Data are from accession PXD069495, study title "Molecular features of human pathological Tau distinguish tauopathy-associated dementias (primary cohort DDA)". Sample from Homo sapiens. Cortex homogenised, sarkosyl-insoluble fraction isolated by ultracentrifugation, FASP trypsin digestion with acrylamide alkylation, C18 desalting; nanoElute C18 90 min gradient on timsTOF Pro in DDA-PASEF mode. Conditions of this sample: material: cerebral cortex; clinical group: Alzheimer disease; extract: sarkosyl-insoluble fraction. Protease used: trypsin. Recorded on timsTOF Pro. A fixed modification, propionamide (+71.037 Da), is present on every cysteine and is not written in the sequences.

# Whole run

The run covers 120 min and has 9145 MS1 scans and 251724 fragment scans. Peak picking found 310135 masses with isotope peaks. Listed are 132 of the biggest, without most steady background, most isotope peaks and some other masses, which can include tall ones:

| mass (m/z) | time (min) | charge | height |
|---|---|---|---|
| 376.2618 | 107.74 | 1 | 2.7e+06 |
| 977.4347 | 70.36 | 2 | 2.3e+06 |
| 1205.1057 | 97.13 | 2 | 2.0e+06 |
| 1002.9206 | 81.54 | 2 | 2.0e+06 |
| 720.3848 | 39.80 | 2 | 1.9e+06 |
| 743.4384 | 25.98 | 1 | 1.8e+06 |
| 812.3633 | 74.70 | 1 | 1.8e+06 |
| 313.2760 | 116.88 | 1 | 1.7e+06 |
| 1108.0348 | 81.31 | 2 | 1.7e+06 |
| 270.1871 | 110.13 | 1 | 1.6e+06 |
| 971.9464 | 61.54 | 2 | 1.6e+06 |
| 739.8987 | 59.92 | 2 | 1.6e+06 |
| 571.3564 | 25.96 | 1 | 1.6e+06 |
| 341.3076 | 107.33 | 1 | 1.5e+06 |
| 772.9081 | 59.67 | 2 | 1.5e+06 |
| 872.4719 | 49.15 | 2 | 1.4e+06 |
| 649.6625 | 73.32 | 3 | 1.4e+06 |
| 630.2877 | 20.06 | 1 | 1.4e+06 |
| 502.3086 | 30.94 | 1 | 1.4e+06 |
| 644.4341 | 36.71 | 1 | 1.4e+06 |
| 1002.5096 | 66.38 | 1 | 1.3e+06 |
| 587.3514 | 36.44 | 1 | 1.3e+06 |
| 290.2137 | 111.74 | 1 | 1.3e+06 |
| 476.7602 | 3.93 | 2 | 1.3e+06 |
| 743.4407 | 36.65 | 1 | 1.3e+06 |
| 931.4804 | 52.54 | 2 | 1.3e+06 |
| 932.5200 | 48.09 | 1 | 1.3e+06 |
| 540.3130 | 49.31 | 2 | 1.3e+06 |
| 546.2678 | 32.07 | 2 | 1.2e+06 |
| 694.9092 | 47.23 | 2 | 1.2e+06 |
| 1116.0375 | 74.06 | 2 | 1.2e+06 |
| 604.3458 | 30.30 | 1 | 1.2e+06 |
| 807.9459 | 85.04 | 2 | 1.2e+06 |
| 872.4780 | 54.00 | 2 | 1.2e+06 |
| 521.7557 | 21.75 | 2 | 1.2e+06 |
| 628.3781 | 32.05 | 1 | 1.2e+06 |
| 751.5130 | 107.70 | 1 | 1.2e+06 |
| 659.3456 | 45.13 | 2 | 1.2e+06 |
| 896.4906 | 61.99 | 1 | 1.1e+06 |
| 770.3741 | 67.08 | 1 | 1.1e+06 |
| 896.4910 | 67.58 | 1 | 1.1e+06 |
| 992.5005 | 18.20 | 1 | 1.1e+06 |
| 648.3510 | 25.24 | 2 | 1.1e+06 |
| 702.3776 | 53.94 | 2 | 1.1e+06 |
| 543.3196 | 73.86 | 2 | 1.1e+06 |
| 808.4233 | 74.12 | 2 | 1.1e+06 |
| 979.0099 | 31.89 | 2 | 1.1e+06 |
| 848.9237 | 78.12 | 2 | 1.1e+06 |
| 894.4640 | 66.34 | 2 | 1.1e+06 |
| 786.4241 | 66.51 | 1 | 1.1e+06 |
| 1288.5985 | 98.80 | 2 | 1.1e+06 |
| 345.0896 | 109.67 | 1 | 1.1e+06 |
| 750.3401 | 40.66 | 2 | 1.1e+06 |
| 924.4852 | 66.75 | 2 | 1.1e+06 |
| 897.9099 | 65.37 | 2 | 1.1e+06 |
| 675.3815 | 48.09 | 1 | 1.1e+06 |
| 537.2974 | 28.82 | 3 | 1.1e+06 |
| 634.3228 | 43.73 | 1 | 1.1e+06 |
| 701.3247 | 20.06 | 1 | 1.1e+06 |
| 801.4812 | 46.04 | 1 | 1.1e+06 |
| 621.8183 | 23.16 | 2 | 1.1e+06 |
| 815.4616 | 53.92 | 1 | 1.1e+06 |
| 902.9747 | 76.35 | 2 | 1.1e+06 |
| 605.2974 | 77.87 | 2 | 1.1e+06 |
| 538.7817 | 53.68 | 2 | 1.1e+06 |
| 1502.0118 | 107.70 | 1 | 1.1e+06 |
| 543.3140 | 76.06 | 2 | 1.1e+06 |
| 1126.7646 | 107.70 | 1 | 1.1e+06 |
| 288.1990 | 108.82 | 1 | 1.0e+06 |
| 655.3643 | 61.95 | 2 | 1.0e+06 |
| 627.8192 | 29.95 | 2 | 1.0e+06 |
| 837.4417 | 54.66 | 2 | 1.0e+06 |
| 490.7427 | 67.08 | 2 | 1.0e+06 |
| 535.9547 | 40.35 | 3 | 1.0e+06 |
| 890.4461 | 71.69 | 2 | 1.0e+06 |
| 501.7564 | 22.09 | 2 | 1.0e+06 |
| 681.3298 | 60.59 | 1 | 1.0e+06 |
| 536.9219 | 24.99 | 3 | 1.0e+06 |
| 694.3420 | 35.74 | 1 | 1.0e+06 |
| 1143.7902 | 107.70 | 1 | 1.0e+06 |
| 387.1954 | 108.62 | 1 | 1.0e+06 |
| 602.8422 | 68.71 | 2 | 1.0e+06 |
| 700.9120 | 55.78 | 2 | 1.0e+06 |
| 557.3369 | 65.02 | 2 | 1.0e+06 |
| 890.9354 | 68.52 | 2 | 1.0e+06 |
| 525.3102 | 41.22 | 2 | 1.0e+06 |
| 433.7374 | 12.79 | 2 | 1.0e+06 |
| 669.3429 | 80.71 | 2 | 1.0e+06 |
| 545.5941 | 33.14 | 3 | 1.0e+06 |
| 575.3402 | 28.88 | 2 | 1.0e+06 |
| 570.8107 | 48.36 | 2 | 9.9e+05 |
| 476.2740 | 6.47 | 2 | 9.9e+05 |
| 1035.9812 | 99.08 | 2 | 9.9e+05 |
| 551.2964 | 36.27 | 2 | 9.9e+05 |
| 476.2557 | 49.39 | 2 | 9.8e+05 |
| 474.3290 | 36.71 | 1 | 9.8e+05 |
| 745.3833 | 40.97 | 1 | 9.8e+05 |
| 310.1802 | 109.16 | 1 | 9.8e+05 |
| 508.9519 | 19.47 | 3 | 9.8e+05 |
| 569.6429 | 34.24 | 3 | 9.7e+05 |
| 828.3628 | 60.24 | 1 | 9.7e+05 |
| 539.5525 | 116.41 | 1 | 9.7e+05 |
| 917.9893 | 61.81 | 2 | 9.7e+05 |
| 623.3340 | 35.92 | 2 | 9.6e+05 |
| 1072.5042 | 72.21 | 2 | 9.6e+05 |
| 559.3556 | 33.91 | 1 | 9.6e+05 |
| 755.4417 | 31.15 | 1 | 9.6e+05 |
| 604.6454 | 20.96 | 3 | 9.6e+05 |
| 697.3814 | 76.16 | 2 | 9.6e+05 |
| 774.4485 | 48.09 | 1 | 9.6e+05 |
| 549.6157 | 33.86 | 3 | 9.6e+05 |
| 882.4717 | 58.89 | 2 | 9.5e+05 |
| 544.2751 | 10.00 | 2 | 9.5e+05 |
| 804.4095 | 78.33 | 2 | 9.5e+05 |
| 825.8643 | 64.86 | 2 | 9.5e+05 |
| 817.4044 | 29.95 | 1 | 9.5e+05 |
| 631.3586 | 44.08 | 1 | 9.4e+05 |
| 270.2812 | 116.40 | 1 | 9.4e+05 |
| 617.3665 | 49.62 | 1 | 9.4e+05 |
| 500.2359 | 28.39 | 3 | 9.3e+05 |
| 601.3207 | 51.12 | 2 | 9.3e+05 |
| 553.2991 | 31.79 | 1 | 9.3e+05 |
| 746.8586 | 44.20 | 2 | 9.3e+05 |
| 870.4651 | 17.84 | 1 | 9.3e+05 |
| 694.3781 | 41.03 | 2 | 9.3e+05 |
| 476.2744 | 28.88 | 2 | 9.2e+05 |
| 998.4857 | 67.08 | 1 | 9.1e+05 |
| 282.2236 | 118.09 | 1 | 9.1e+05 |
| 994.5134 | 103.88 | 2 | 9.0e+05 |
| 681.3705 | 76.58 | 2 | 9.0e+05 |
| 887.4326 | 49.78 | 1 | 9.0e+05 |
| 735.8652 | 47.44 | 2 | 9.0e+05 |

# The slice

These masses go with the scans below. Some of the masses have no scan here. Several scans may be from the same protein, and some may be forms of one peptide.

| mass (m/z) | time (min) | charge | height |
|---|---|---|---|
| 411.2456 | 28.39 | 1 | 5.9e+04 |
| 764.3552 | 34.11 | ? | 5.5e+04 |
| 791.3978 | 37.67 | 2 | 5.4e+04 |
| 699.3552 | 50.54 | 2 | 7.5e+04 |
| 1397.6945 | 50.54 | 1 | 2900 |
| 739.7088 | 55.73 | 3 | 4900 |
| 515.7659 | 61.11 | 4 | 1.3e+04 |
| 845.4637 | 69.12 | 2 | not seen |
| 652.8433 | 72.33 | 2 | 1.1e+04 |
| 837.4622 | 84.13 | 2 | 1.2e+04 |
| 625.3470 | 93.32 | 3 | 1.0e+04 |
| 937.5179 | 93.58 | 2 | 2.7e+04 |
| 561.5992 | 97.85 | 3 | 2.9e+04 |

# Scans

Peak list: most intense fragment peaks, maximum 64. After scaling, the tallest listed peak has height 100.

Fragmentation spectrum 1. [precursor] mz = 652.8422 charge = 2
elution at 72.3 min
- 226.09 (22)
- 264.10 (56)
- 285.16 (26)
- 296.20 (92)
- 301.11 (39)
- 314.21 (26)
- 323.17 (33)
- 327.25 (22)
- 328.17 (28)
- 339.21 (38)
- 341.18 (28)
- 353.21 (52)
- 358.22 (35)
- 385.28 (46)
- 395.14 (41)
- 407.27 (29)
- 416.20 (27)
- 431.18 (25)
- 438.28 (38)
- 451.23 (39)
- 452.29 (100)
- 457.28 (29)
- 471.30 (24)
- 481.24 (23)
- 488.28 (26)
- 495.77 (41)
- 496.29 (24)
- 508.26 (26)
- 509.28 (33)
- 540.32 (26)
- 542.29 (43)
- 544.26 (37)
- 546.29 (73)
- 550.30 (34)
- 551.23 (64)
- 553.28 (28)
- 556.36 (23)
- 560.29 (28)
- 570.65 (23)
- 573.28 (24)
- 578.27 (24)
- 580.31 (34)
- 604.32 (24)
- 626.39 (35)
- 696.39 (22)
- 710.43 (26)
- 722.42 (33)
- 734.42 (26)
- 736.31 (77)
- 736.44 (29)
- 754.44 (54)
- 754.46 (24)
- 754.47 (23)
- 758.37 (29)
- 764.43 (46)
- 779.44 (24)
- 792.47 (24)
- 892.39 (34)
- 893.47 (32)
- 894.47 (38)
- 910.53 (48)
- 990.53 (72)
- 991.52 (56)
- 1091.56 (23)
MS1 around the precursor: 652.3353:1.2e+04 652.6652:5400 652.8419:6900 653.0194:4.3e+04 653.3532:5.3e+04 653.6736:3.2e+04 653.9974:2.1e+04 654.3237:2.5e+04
Best candidate: ITVVGVGQVGMAC
How sure: secure, 99%
From: L-lactate dehydrogenase B chain (LDHB, P07195)
Annotation:
- 226.09 (22) ?
- 264.10 (56) y2
- 285.16 (26) ?
- 296.20 (92) b3-18
- 301.11 (39) ?
- 314.21 (26) b3
- 323.17 (33) ?
- 327.25 (22) ?
- 328.17 (28) ?
- 339.21 (38) ?
- 341.18 (28) ?
- 353.21 (52) ?
- 358.22 (35) ?
- 385.28 (46) ?
- 395.14 (41) y3
- 407.27 (29) ?
- 416.20 (27) ?
- 431.18 (25) ?
- 438.28 (38) ?
- 451.23 (39) ?
- 452.29 (100) b5-18
- 457.28 (29) ?
- 471.30 (24) ?
- 481.24 (23) ?
- 488.28 (26) ?
- 495.77 (41) ?
- 496.29 (24) ?
- 508.26 (26) ?
- 509.28 (33) ?
- 540.32 (26) ?
- 542.29 (43) ?
- 544.26 (37) ?
- 546.29 (73) ?
- 550.30 (34) ?
- 551.23 (64) y5
- 553.28 (28) ?
- 556.36 (23) ?
- 560.29 (28) ?
- 570.65 (23) ?
- 573.28 (24) ?
- 578.27 (24) ?
- 580.31 (34) ?
- 604.32 (24) ?
- 626.39 (35) b7
- 696.39 (22) ?
- 710.43 (26) ?
- 722.42 (33) ?
- 734.42 (26) ?
- 736.31 (77) y7
- 736.44 (29) b8-18
- 754.44 (54) b8
- 754.46 (24) ?
- 754.47 (23) ?
- 758.37 (29) ?
- 764.43 (46) ?
- 779.44 (24) ?
- 792.47 (24) ?
- 892.39 (34) y9
- 893.47 (32) ?
- 894.47 (38) ?
- 910.53 (48) b10
- 990.53 (72) ?
- 991.52 (56) ?
- 1091.56 (23) ?

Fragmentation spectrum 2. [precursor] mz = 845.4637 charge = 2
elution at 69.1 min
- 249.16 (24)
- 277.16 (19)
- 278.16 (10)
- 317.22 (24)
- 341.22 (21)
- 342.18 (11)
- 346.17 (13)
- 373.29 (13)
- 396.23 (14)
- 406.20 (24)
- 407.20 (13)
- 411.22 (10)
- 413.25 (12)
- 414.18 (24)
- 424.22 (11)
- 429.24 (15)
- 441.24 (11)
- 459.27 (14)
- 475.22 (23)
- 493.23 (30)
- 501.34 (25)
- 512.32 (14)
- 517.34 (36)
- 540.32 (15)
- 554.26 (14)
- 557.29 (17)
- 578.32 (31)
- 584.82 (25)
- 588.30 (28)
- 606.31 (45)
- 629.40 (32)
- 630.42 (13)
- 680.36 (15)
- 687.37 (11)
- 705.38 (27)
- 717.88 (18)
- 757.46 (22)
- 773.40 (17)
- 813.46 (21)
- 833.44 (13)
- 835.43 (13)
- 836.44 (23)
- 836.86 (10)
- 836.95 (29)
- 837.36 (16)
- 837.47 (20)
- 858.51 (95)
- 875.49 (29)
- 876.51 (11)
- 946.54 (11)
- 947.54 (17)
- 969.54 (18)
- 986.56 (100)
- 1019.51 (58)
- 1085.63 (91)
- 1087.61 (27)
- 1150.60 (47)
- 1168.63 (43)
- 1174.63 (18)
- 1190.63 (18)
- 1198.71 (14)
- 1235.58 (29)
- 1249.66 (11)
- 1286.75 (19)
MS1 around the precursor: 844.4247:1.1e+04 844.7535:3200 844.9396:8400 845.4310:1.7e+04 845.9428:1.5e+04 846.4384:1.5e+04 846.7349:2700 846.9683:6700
Best candidate: VGVGQVGM(ox)ACAISILGK
How sure: secure, 99%
From: L-lactate dehydrogenase B chain (LDHB, P07195)
Annotation:
- 249.16 (24) ?
- 277.16 (19) ?
- 278.16 (10) ?
- 317.22 (24) y3
- 341.22 (21) ?
- 342.18 (11) ?
- 346.17 (13) ?
- 373.29 (13) ?
- 396.23 (14) ?
- 406.20 (24) ?
- 407.20 (13) ?
- 411.22 (10) ?
- 413.25 (12) a5
- 414.18 (24) ?
- 424.22 (11) b5-17
- 429.24 (15) ?
- 441.24 (11) b5
- 459.27 (14) ?
- 475.22 (23) ?
- 493.23 (30) ?
- 501.34 (25) ?
- 512.32 (14) a6
- 517.34 (36) y5
- 540.32 (15) b6
- 554.26 (14) ?
- 557.29 (17) ?
- 578.32 (31) ?
- 584.82 (25) ?
- 588.30 (28) ?
- 606.31 (45) ?
- 629.40 (32) ?
- 630.42 (13) y6
- 680.36 (15) y13-18(2+)
- 687.37 (11) ?
- 705.38 (27) ?
- 717.88 (18) y14(2+)
- 757.46 (22) ?
- 773.40 (17) ?
- 813.46 (21) precursor-64(2+)
- 833.44 (13) ?
- 835.43 (13) ?
- 836.44 (23) precursor-18(2+)
- 836.86 (10) ?
- 836.95 (29) precursor-17(2+)
- 837.36 (16) ?
- 837.47 (20) ?
- 858.51 (95) ?
- 875.49 (29) y8
- 876.51 (11) ?
- 946.54 (11) y9
- 947.54 (17) ?
- 969.54 (18) ?
- 986.56 (100) ?
- 1019.51 (58) ?
- 1085.63 (91) ?
- 1087.61 (27) ?
- 1150.60 (47) y11
- 1168.63 (43) ?
- 1174.63 (18) ?
- 1190.63 (18) ?
- 1198.71 (14) ?
- 1235.58 (29) ?
- 1249.66 (11) y12
- 1286.75 (19) ?

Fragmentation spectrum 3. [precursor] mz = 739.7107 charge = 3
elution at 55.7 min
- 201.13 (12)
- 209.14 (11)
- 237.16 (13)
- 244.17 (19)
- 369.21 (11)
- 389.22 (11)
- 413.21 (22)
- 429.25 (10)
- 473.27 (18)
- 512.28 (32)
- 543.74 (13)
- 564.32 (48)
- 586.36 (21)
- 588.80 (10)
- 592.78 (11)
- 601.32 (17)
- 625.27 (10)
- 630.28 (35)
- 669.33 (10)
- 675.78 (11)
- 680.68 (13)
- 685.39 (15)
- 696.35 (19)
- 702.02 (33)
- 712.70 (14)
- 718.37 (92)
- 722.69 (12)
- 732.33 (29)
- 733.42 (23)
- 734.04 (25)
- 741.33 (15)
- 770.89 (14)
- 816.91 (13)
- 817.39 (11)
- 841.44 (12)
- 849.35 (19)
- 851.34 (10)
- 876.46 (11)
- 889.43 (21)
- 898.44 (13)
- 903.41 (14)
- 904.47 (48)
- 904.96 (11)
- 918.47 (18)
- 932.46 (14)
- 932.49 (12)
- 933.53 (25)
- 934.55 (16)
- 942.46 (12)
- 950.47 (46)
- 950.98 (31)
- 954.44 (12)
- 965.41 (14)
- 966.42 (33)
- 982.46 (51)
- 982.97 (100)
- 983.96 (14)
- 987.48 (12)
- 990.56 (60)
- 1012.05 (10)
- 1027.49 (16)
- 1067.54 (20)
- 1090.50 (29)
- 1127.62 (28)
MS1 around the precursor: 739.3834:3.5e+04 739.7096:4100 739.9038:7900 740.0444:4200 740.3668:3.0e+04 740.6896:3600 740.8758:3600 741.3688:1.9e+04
Best candidate: (fo)-LKGEM(ox)MDLQHGSLFLQTPK
How sure: outside chance, 20%
Alternatives: (fo)-LKGEMM(ox)DLQHGSLFLQTPK (outside chance, 15%); anything else (favoured, 65%)
The peaks do not settle the modification site.
From: L-lactate dehydrogenase B chain (LDHB, P07195), if the peptide is right
Annotation (best match):
- 201.13 (12) ?
- 209.14 (11) ?
- 237.16 (13) ?
- 244.17 (19) ?
- 369.21 (11) ?
- 389.22 (11) int(FLQ)
- 413.21 (22) ?
- 429.25 (10) ?
- 473.27 (18) y4
- 512.28 (32) ?
- 543.74 (13) ?
- 564.32 (48) y10(2+)
- 586.36 (21) y5
- 588.80 (10) ?
- 592.78 (11) ?
- 601.32 (17) ?
- 625.27 (10) ?
- 630.28 (35) ?
- 669.33 (10) ?
- 675.78 (11) ?
- 680.68 (13) ?
- 685.39 (15) ?
- 696.35 (19) ?
- 702.02 (33) ?
- 712.70 (14) ?
- 718.37 (92) precursor-64(3+)
- 722.69 (12) ?
- 732.33 (29) ?
- 733.42 (23) y6
- 734.04 (25) precursor-17(3+)
- 741.33 (15) ?
- 770.89 (14) ?
- 816.91 (13) ?
- 817.39 (11) ?
- 841.44 (12) ?
- 849.35 (19) b7
- 851.34 (10) ?
- 876.46 (11) ?
- 889.43 (21) ?
- 898.44 (13) b8-64
- 903.41 (14) ?
- 904.47 (48) ?
- 904.96 (11) ?
- 918.47 (18) ?
- 932.46 (14) ?
- 932.49 (12) ?
- 933.53 (25) y8
- 934.55 (16) ?
- 942.46 (12) ?
- 950.47 (46) ?
- 950.98 (31) ?
- 954.44 (12) ?
- 965.41 (14) ?
- 966.42 (33) ?
- 982.46 (51) ?
- 982.97 (100) ?
- 983.96 (14) ?
- 987.48 (12) b17(2+)
- 990.56 (60) y9
- 1012.05 (10) ?
- 1027.49 (16) b18-17(2+)
- 1067.54 (20) ?
- 1090.50 (29) b9
- 1127.62 (28) y10

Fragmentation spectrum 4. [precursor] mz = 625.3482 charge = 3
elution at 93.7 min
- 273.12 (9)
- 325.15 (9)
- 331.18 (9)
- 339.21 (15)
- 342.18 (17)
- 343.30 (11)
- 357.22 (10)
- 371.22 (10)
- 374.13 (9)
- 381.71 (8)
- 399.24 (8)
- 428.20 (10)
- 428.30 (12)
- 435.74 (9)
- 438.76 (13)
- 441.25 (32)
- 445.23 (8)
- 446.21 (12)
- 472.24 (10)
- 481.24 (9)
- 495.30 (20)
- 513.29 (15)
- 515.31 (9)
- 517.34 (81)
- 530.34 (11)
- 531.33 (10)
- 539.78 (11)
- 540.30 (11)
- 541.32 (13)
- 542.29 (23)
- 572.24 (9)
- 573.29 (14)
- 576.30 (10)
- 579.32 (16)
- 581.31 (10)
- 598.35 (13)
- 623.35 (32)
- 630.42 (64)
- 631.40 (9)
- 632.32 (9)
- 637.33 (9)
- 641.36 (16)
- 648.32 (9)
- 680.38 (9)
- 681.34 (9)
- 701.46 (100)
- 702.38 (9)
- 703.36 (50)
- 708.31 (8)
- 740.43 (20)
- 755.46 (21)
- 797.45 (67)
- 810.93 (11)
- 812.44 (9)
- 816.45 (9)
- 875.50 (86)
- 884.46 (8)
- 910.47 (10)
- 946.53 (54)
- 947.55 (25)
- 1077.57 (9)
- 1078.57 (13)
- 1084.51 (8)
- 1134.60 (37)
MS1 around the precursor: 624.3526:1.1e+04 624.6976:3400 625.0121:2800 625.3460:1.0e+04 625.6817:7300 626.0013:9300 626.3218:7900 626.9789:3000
Compared with scan 2, this peptide measures about 184.11 Da heavier. The peaks in common include scan 2's y5, y6, y8 and y9.
Best candidate: TVVGVGQVGMACAISILGK
How sure: secure, 99%
From: L-lactate dehydrogenase B chain (LDHB, P07195)
Annotation:
- 273.12 (9) ?
- 325.15 (9) ?
- 331.18 (9) ?
- 339.21 (15) b4-18
- 342.18 (17) int(GVGQ)
- 343.30 (11) ?
- 357.22 (10) b4
- 371.22 (10) ?
- 374.13 (9) ?
- 381.71 (8) ?
- 399.24 (8) ?
- 428.20 (10) ?
- 428.30 (12) ?
- 435.74 (9) ?
- 438.76 (13) ?
- 441.25 (32) ?
- 445.23 (8) ?
- 446.21 (12) int(CAIS)
- 472.24 (10) ?
- 481.24 (9) ?
- 495.30 (20) b6-18
- 513.29 (15) ?
- 515.31 (9) ?
- 517.34 (81) y5
- 530.34 (11) ?
- 531.33 (10) ?
- 539.78 (11) ?
- 540.30 (11) ?
- 541.32 (13) ?
- 542.29 (23) ?
- 572.24 (9) ?
- 573.29 (14) ?
- 576.30 (10) ?
- 579.32 (16) ?
- 581.31 (10) ?
- 598.35 (13) ?
- 623.35 (32) b7-18
- 630.42 (64) y6
- 631.40 (9) ?
- 632.32 (9) ?
- 637.33 (9) ?
- 641.36 (16) b7
- 648.32 (9) ?
- 680.38 (9) ?
- 681.34 (9) ?
- 701.46 (100) y7
- 702.38 (9) ?
- 703.36 (50) ?
- 708.31 (8) ?
- 740.43 (20) b8
- 755.46 (21) ?
- 797.45 (67) b9
- 810.93 (11) ?
- 812.44 (9) ?
- 816.45 (9) ?
- 875.50 (86) y8
- 884.46 (8) ?
- 910.47 (10) b10-18
- 946.53 (54) y9
- 947.55 (25) ?
- 1077.57 (9) y10
- 1078.57 (13) ?
- 1084.51 (8) ?
- 1134.60 (37) y11

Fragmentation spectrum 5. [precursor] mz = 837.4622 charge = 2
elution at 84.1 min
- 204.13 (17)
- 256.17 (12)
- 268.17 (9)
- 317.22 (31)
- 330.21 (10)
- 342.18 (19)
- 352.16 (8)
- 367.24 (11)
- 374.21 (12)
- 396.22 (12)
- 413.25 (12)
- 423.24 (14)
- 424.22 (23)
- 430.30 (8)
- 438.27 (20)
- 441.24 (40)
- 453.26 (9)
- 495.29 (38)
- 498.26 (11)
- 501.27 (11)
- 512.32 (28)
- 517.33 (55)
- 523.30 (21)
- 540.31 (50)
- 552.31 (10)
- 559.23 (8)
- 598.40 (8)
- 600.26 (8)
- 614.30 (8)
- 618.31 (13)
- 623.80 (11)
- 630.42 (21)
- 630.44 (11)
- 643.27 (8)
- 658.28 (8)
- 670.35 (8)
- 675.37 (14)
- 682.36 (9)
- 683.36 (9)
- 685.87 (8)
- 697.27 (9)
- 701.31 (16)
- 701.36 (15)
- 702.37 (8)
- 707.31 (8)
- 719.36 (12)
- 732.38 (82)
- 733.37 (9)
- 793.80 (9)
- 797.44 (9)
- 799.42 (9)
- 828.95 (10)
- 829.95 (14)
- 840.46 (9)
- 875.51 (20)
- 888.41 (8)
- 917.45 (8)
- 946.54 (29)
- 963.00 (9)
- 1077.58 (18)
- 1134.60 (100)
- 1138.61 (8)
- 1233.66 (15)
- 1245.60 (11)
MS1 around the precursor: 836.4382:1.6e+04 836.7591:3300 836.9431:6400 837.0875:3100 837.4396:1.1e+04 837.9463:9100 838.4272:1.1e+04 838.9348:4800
Compared with scan 2, the neutral mass is about 16.00 Da lighter. The peaks in common include scan 2's b5, b6, y3, y5, y6, y8 and y9. Moved by the same mass: that scan's y11 to 1134.60, y12 to 1233.66.
Best candidate: VGVGQVGMACAISILGK
How sure: secure, 99%
From: L-lactate dehydrogenase B chain (LDHB, P07195)
Annotation:
- 204.13 (17) y2
- 256.17 (12) b3
- 268.17 (9) ?
- 317.22 (31) y3
- 330.21 (10) ?
- 342.18 (19) int(GVGQ)
- 352.16 (8) ?
- 367.24 (11) ?
- 374.21 (12) ?
- 396.22 (12) ?
- 413.25 (12) a5
- 423.24 (14) b5-18
- 424.22 (23) b5-17
- 430.30 (8) y4
- 438.27 (20) ?
- 441.24 (40) b5
- 453.26 (9) ?
- 495.29 (38) ?
- 498.26 (11) ?
- 501.27 (11) ?
- 512.32 (28) a6
- 517.33 (55) y5
- 523.30 (21) b6-17
- 540.31 (50) b6
- 552.31 (10) ?
- 559.23 (8) ?
- 598.40 (8) ?
- 600.26 (8) ?
- 614.30 (8) ?
- 618.31 (13) ?
- 623.80 (11) ?
- 630.42 (21) y6
- 630.44 (11) ?
- 643.27 (8) ?
- 658.28 (8) ?
- 670.35 (8) ?
- 675.37 (14) ?
- 682.36 (9) ?
- 683.36 (9) ?
- 685.87 (8) ?
- 697.27 (9) ?
- 701.31 (16) ?
- 701.36 (15) y14-17(2+)
- 702.37 (8) ?
- 707.31 (8) ?
- 719.36 (12) ?
- 732.38 (82) ?
- 733.37 (9) ?
- 793.80 (9) ?
- 797.44 (9) ?
- 799.42 (9) b9
- 828.95 (10) precursor-17(2+)
- 829.95 (14) ?
- 840.46 (9) ?
- 875.51 (20) y8
- 888.41 (8) ?
- 917.45 (8) ?
- 946.54 (29) y9
- 963.00 (9) ?
- 1077.58 (18) y10
- 1134.60 (100) y11
- 1138.61 (8) ?
- 1233.66 (15) y12
- 1245.60 (11) ?

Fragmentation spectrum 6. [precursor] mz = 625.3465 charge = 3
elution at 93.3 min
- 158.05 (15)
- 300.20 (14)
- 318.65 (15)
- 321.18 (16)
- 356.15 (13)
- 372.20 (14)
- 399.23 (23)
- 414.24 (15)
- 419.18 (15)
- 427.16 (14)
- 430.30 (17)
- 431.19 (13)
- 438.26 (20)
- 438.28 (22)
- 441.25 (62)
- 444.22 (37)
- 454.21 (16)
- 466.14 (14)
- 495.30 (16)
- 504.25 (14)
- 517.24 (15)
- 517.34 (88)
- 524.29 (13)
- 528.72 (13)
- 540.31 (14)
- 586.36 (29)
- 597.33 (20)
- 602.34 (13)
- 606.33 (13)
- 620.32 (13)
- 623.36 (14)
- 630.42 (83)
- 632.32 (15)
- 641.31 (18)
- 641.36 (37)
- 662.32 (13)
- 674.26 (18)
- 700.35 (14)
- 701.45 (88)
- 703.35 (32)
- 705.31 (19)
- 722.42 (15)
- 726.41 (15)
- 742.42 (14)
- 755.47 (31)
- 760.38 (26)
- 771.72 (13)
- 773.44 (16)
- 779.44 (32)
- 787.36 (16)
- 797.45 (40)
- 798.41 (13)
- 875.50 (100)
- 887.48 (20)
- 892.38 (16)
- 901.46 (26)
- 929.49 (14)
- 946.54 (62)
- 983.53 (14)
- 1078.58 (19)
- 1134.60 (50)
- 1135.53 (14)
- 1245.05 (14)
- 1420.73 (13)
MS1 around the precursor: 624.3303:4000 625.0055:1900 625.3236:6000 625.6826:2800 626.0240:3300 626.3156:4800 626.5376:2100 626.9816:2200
Same precursor as scan 4 and at about the same time. The peaks in common include scan 4's b7, b9, y5, y6, y7, y8, y9 and y11.
Best candidate: TVVGVGQVGMACAISILGK
How sure: secure, 99%
From: L-lactate dehydrogenase B chain (LDHB, P07195)
Annotation:
- 158.05 (15) ?
- 300.20 (14) ?
- 318.65 (15) ?
- 321.18 (16) ?
- 356.15 (13) ?
- 372.20 (14) ?
- 399.23 (23) ?
- 414.24 (15) ?
- 419.18 (15) ?
- 427.16 (14) ?
- 430.30 (17) y4
- 431.19 (13) ?
- 438.26 (20) y8(2+)
- 438.28 (22) b5-18
- 441.25 (62) ?
- 444.22 (37) ?
- 454.21 (16) ?
- 466.14 (14) ?
- 495.30 (16) b6-18
- 504.25 (14) ?
- 517.24 (15) ?
- 517.34 (88) y5
- 524.29 (13) ?
- 528.72 (13) ?
- 540.31 (14) ?
- 586.36 (29) ?
- 597.33 (20) ?
- 602.34 (13) ?
- 606.33 (13) ?
- 620.32 (13) ?
- 623.36 (14) b7-18
- 630.42 (83) y6
- 632.32 (15) ?
- 641.31 (18) ?
- 641.36 (37) b7
- 662.32 (13) ?
- 674.26 (18) ?
- 700.35 (14) ?
- 701.45 (88) y7
- 703.35 (32) ?
- 705.31 (19) ?
- 722.42 (15) b8-18
- 726.41 (15) ?
- 742.42 (14) ?
- 755.47 (31) ?
- 760.38 (26) ?
- 771.72 (13) ?
- 773.44 (16) ?
- 779.44 (32) b9-18
- 787.36 (16) ?
- 797.45 (40) b9
- 798.41 (13) ?
- 875.50 (100) y8
- 887.48 (20) ?
- 892.38 (16) ?
- 901.46 (26) ?
- 929.49 (14) ?
- 946.54 (62) y9
- 983.53 (14) ?
- 1078.58 (19) ?
- 1134.60 (50) y11
- 1135.53 (14) ?
- 1245.05 (14) ?
- 1420.73 (13) ?

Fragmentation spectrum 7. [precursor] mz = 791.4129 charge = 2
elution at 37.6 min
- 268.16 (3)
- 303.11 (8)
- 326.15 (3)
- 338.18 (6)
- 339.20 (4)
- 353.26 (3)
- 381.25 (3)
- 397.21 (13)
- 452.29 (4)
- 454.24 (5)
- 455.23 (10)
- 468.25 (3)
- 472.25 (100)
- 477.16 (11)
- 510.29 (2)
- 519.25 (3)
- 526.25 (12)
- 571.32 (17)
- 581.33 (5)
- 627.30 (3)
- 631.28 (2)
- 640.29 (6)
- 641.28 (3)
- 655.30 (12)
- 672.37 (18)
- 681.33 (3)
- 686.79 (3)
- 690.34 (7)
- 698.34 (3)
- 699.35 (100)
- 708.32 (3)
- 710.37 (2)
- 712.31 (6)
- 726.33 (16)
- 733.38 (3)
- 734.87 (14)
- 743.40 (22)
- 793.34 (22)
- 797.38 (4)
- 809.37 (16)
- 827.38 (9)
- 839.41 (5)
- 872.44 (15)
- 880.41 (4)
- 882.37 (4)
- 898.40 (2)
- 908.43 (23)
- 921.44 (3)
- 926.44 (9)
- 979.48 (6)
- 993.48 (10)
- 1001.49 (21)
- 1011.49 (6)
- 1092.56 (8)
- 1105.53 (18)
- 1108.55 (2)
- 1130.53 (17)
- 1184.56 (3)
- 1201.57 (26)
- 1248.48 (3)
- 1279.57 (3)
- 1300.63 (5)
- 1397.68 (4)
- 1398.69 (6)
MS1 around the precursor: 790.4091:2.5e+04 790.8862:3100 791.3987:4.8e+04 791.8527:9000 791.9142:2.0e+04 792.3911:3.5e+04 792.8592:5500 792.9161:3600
Best candidate: IAPVAEEEATVPNNK
How sure: secure, 99%
From: L-lactate dehydrogenase B chain (LDHB, P07195)
Annotation:
- 268.16 (3) int(APV)
- 303.11 (8) ?
- 326.15 (3) ?
- 338.18 (6) ?
- 339.20 (4) int(APVA)
- 353.26 (3) a4
- 381.25 (3) b4
- 397.21 (13) int(PVAE)
- 452.29 (4) b5
- 454.24 (5) y4-18
- 455.23 (10) y4-17
- 468.25 (3) ?
- 472.25 (100) y4
- 477.16 (11) ?
- 510.29 (2) ?
- 519.25 (3) ?
- 526.25 (12) int(PVAEE)
- 571.32 (17) y5
- 581.33 (5) b6
- 627.30 (3) ?
- 631.28 (2) ?
- 640.29 (6) ?
- 641.28 (3) ?
- 655.30 (12) int(PVAEEE)
- 672.37 (18) y6
- 681.33 (3) ?
- 686.79 (3) ?
- 690.34 (7) y13-18(2+)
- 698.34 (3) ?
- 699.35 (100) y13(2+)
- 708.32 (3) ?
- 710.37 (2) b7
- 712.31 (6) ?
- 726.33 (16) ?
- 733.38 (3) ?
- 734.87 (14) y14(2+)
- 743.40 (22) y7
- 793.34 (22) ?
- 797.38 (4) ?
- 809.37 (16) ?
- 827.38 (9) ?
- 839.41 (5) b8
- 872.44 (15) y8
- 880.41 (4) ?
- 882.37 (4) ?
- 898.40 (2) ?
- 908.43 (23) ?
- 921.44 (3) ?
- 926.44 (9) ?
- 979.48 (6) ?
- 993.48 (10) b10-18
- 1001.49 (21) y9
- 1011.49 (6) b10
- 1092.56 (8) b11-18
- 1105.53 (18) ?
- 1108.55 (2) ?
- 1130.53 (17) y10
- 1184.56 (3) y11-17
- 1201.57 (26) y11
- 1248.48 (3) ?
- 1279.57 (3) ?
- 1300.63 (5) y12
- 1397.68 (4) y13
- 1398.69 (6) y13+i

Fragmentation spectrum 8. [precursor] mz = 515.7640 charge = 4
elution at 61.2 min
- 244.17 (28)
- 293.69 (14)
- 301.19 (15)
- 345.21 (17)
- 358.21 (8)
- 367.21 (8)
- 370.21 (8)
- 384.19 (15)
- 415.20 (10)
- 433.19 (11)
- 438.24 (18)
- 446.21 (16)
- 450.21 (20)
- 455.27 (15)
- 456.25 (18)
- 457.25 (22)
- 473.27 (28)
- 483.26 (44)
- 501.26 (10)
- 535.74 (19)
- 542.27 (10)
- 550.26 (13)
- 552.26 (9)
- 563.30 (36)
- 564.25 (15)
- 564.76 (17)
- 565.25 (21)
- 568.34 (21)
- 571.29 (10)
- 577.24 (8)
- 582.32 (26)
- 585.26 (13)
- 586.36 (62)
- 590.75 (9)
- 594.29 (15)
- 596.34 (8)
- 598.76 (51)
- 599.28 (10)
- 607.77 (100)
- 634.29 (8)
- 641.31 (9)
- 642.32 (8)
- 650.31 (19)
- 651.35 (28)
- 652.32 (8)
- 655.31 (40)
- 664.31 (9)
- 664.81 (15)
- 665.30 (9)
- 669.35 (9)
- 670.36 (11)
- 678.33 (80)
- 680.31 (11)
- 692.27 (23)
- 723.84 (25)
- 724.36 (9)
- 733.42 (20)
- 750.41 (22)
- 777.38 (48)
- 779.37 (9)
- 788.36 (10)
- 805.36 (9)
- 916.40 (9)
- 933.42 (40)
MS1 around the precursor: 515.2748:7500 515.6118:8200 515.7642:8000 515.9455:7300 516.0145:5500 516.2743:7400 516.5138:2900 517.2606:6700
Best candidate: KGEMMDLQHGSLFLQTPK
How sure: secure, 99%
From: L-lactate dehydrogenase B chain (LDHB, P07195)
Annotation:
- 244.17 (28) y2
- 293.69 (14) ?
- 301.19 (15) ?
- 345.21 (17) y3
- 358.21 (8) y6-18(2+)
- 367.21 (8) y6(2+)
- 370.21 (8) ?
- 384.19 (15) ?
- 415.20 (10) ?
- 433.19 (11) ?
- 438.24 (18) ?
- 446.21 (16) b4
- 450.21 (20) ?
- 455.27 (15) y4-18
- 456.25 (18) y4-17
- 457.25 (22) ?
- 473.27 (28) y4
- 483.26 (44) ?
- 501.26 (10) ?
- 535.74 (19) b9(2+)
- 542.27 (10) ?
- 550.26 (13) ?
- 552.26 (9) ?
- 563.30 (36) ?
- 564.25 (15) b10(2+)
- 564.76 (17) ?
- 565.25 (21) ?
- 568.34 (21) y5-18
- 571.29 (10) ?
- 577.24 (8) b5
- 582.32 (26) ?
- 585.26 (13) ?
- 586.36 (62) y5
- 590.75 (9) ?
- 594.29 (15) ?
- 596.34 (8) ?
- 598.76 (51) b11-18(2+)
- 599.28 (10) ?
- 607.77 (100) b11(2+)
- 634.29 (8) ?
- 641.31 (9) ?
- 642.32 (8) ?
- 650.31 (19) ?
- 651.35 (28) ?
- 652.32 (8) ?
- 655.31 (40) b12-18(2+)
- 664.31 (9) b12(2+)
- 664.81 (15) ?
- 665.30 (9) ?
- 669.35 (9) ?
- 670.36 (11) ?
- 678.33 (80) ?
- 680.31 (11) ?
- 692.27 (23) b6
- 723.84 (25) ?
- 724.36 (9) ?
- 733.42 (20) y6
- 750.41 (22) ?
- 777.38 (48) ?
- 779.37 (9) ?
- 788.36 (10) ?
- 805.36 (9) b7
- 916.40 (9) b8-17
- 933.42 (40) b8

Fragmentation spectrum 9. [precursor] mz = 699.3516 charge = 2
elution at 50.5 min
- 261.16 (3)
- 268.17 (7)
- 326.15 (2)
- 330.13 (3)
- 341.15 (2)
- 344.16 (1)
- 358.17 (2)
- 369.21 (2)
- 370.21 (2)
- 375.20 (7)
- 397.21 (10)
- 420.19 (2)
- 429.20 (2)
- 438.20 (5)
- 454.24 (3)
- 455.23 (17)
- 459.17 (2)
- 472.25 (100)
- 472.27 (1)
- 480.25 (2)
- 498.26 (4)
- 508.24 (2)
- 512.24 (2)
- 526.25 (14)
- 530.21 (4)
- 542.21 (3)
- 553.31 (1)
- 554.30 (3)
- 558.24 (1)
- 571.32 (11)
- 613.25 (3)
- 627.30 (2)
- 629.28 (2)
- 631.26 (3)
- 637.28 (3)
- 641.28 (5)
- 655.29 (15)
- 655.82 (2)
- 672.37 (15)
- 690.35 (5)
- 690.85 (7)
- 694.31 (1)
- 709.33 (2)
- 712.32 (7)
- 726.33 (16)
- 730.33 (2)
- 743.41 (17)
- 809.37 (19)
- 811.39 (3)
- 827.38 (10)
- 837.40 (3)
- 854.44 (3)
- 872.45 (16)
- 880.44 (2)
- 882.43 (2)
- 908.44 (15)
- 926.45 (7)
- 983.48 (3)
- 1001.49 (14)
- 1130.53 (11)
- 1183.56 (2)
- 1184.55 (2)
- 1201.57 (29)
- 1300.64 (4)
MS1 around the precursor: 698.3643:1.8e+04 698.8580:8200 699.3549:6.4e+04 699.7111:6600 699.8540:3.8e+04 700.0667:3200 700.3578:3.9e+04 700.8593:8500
Compared with scan 7, the neutral mass is about 184.12 Da lighter. The peaks in common include scan 7's y5, y6, y7, y8, y9, y10, y11 and y12. Shifted by that mass: scan 7's b5 to 268.17 (b3 here), b6 to 397.21 (b4 here), b7 to 526.25 (b5 here), b8 to 655.29 (b6 here), b10 to 827.38 (b8 here).
Best candidate: PVAEEEATVPNNK
How sure: secure, 99%
From: L-lactate dehydrogenase B chain (LDHB, P07195)
Annotation:
- 261.16 (3) y2
- 268.17 (7) b3
- 326.15 (2) ?
- 330.13 (3) int(AEE)
- 341.15 (2) ?
- 344.16 (1) ?
- 358.17 (2) y3-17
- 369.21 (2) a4
- 370.21 (2) ?
- 375.20 (7) y3
- 397.21 (10) b4
- 420.19 (2) ?
- 429.20 (2) int(VAEE)
- 438.20 (5) ?
- 454.24 (3) y4-18
- 455.23 (17) y4-17
- 459.17 (2) int(AEEE)
- 472.25 (100) y4
- 472.27 (1) ?
- 480.25 (2) ?
- 498.26 (4) a5
- 508.24 (2) b5-18
- 512.24 (2) ?
- 526.25 (14) b5
- 530.21 (4) ?
- 542.21 (3) ?
- 553.31 (1) ?
- 554.30 (3) y5-17
- 558.24 (1) ?
- 571.32 (11) y5
- 613.25 (3) ?
- 627.30 (2) a6
- 629.28 (2) ?
- 631.26 (3) ?
- 637.28 (3) b6-18
- 641.28 (5) ?
- 655.29 (15) b6
- 655.82 (2) ?
- 672.37 (15) y6
- 690.35 (5) precursor-18(2+)
- 690.85 (7) precursor-17(2+)
- 694.31 (1) ?
- 709.33 (2) ?
- 712.32 (7) ?
- 726.33 (16) b7
- 730.33 (2) ?
- 743.41 (17) y7
- 809.37 (19) b8-18
- 811.39 (3) ?
- 827.38 (10) b8
- 837.40 (3) ?
- 854.44 (3) y8-18
- 872.45 (16) y8
- 880.44 (2) ?
- 882.43 (2) ?
- 908.44 (15) b9-18
- 926.45 (7) b9
- 983.48 (3) y9-18
- 1001.49 (14) y9
- 1130.53 (11) y10
- 1183.56 (2) y11-18
- 1184.55 (2) y11-17
- 1201.57 (29) y11
- 1300.64 (4) y12

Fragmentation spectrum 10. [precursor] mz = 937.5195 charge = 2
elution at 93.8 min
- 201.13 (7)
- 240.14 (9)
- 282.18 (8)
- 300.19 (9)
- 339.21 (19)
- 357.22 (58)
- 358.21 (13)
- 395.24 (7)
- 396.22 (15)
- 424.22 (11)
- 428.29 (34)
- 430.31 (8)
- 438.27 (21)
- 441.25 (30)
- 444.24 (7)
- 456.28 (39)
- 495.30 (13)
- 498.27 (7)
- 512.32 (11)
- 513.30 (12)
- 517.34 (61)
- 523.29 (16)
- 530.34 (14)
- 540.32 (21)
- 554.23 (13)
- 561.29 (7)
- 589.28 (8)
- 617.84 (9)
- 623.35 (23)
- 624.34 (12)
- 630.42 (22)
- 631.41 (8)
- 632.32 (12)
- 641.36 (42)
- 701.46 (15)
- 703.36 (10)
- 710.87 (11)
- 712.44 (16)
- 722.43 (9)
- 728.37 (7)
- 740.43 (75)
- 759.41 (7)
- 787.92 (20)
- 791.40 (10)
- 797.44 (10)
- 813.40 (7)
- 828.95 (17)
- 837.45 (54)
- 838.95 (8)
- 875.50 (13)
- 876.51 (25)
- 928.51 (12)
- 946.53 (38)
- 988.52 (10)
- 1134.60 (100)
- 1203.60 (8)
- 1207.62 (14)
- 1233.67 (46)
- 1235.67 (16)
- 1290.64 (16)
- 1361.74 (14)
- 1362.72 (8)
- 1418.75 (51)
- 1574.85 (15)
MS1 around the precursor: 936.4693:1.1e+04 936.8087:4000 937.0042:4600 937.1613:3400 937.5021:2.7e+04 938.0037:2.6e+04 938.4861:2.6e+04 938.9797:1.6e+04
Same neutral mass as scan 4, in a different charge state and at about the same time. Shared peaks include that scan's b8, b9, y5, y6, y7, y8, y9 and y11.
Best candidate: TVVGVGQVGMACAISILGK
How sure: secure, 99%
From: L-lactate dehydrogenase B chain (LDHB, P07195)
Annotation:
- 201.13 (7) ?
- 240.14 (9) ?
- 282.18 (8) b3-18
- 300.19 (9) b3
- 339.21 (19) b4-18
- 357.22 (58) b4
- 358.21 (13) ?
- 395.24 (7) ?
- 396.22 (15) ?
- 424.22 (11) ?
- 428.29 (34) a5
- 430.31 (8) y4
- 438.27 (21) b5-18
- 441.25 (30) ?
- 444.24 (7) ?
- 456.28 (39) b5
- 495.30 (13) b6-18
- 498.27 (7) ?
- 512.32 (11) ?
- 513.30 (12) b6
- 517.34 (61) y5
- 523.29 (16) ?
- 530.34 (14) ?
- 540.32 (21) ?
- 554.23 (13) ?
- 561.29 (7) ?
- 589.28 (8) ?
- 617.84 (9) ?
- 623.35 (23) b7-18
- 624.34 (12) b7-17
- 630.42 (22) y6
- 631.41 (8) ?
- 632.32 (12) ?
- 641.36 (42) b7
- 701.46 (15) y7
- 703.36 (10) ?
- 710.87 (11) ?
- 712.44 (16) a8
- 722.43 (9) b8-18
- 728.37 (7) ?
- 740.43 (75) b8
- 759.41 (7) y15(2+)
- 787.92 (20) y16(2+)
- 791.40 (10) ?
- 797.44 (10) b9
- 813.40 (7) ?
- 828.95 (17) y17-17(2+)
- 837.45 (54) y17(2+)
- 838.95 (8) ?
- 875.50 (13) y8
- 876.51 (25) ?
- 928.51 (12) b10
- 946.53 (38) y9
- 988.52 (10) ?
- 1134.60 (100) y11
- 1203.60 (8) ?
- 1207.62 (14) ?
- 1233.67 (46) y12
- 1235.67 (16) ?
- 1290.64 (16) ?
- 1361.74 (14) y13
- 1362.72 (8) ?
- 1418.75 (51) y14
- 1574.85 (15) y16

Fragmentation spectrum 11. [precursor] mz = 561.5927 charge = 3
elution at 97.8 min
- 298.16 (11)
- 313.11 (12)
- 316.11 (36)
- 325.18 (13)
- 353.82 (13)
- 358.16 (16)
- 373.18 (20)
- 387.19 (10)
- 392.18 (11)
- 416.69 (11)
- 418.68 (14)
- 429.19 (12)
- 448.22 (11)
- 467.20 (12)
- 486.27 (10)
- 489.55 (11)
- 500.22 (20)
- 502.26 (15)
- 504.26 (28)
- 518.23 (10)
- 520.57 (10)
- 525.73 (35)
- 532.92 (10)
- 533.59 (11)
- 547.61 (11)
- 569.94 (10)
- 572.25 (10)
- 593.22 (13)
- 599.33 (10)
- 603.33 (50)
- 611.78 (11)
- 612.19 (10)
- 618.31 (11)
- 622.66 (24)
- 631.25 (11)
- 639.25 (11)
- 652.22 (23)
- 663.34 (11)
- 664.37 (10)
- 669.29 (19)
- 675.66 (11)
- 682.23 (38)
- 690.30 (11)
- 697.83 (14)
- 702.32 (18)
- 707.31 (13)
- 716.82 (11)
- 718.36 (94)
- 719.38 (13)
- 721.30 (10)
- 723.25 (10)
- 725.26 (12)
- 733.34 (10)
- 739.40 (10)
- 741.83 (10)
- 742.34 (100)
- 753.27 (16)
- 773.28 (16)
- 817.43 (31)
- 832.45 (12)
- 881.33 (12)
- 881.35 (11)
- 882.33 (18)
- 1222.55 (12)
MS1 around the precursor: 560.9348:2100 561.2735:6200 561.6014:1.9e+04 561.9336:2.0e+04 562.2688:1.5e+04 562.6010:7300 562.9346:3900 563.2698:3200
Best candidate: SLADELALVDVLEDK with an iron(III) ion in place of three protons (+52.911 Da) (unlocalised)
How sure: probable, 90%
From: L-lactate dehydrogenase B chain (LDHB, P07195)
Annotation:
- 298.16 (11) ?
- 313.11 (12) ?
- 316.11 (36) ?
- 325.18 (13) ?
- 353.82 (13) ?
- 358.16 (16) int(LED)
- 373.18 (20) ?
- 387.19 (10) b4
- 392.18 (11) ?
- 416.69 (11) ?
- 418.68 (14) ?
- 429.19 (12) ?
- 448.22 (11) ?
- 467.20 (12) ?
- 486.27 (10) ?
- 489.55 (11) ?
- 500.22 (20) ?
- 502.26 (15) ?
- 504.26 (28) y4
- 518.23 (10) ?
- 520.57 (10) ?
- 525.73 (35) ?
- 532.92 (10) ?
- 533.59 (11) ?
- 547.61 (11) ?
- 569.94 (10) ?
- 572.25 (10) ?
- 593.22 (13) ?
- 599.33 (10) ?
- 603.33 (50) y5
- 611.78 (11) ?
- 612.19 (10) ?
- 618.31 (11) ?
- 622.66 (24) ?
- 631.25 (11) ?
- 639.25 (11) ?
- 652.22 (23) ?
- 663.34 (11) ?
- 664.37 (10) ?
- 669.29 (19) ?
- 675.66 (11) ?
- 682.23 (38) b6
- 690.30 (11) ?
- 697.83 (14) ?
- 702.32 (18) ?
- 707.31 (13) ?
- 716.82 (11) ?
- 718.36 (94) y6
- 719.38 (13) ?
- 721.30 (10) ?
- 723.25 (10) ?
- 725.26 (12) ?
- 733.34 (10) ?
- 739.40 (10) ?
- 741.83 (10) y13(2+)
- 742.34 (100) ?
- 753.27 (16) b7
- 773.28 (16) ?
- 817.43 (31) y7
- 832.45 (12) ?
- 881.33 (12) ?
- 881.35 (11) ?
- 882.33 (18) ?
- 1222.55 (12) ?

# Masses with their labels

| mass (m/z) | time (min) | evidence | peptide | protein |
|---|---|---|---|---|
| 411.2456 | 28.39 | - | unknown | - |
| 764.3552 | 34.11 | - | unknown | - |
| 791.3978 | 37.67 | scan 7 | IAPVAEEEATVPNNK | LDHB |
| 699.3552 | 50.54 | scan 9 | PVAEEEATVPNNK | LDHB |
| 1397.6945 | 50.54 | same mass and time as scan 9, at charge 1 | PVAEEEATVPNNK | LDHB |
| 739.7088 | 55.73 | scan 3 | (fo)-LKGEM(ox)MDLQHGSLFLQTPK (only a guess) | LDHB, if the peptide is right |
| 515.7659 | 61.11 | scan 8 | KGEMMDLQHGSLFLQTPK | LDHB |
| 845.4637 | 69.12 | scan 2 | VGVGQVGM(ox)ACAISILGK | LDHB |
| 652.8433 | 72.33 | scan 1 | ITVVGVGQVGMAC | LDHB |
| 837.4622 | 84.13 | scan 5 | VGVGQVGMACAISILGK | LDHB |
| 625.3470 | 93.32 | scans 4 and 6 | TVVGVGQVGMACAISILGK | LDHB |
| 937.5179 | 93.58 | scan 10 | TVVGVGQVGMACAISILGK | LDHB |
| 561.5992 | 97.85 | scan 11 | SLADELALVDVLEDK, carrying an iron(III) ion in place of three protons (+52.911 Da) at an undetermined site | LDHB |

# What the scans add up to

- Scans 1, 2, 4, 5, 6, 7, 8, 9, 10 and 11: 7 peptides of L-lactate dehydrogenase B chain (LDHB, P07195). These scans cover residues 9-58 and 60-77 of its 334 residues. Scan 3 may belong here too.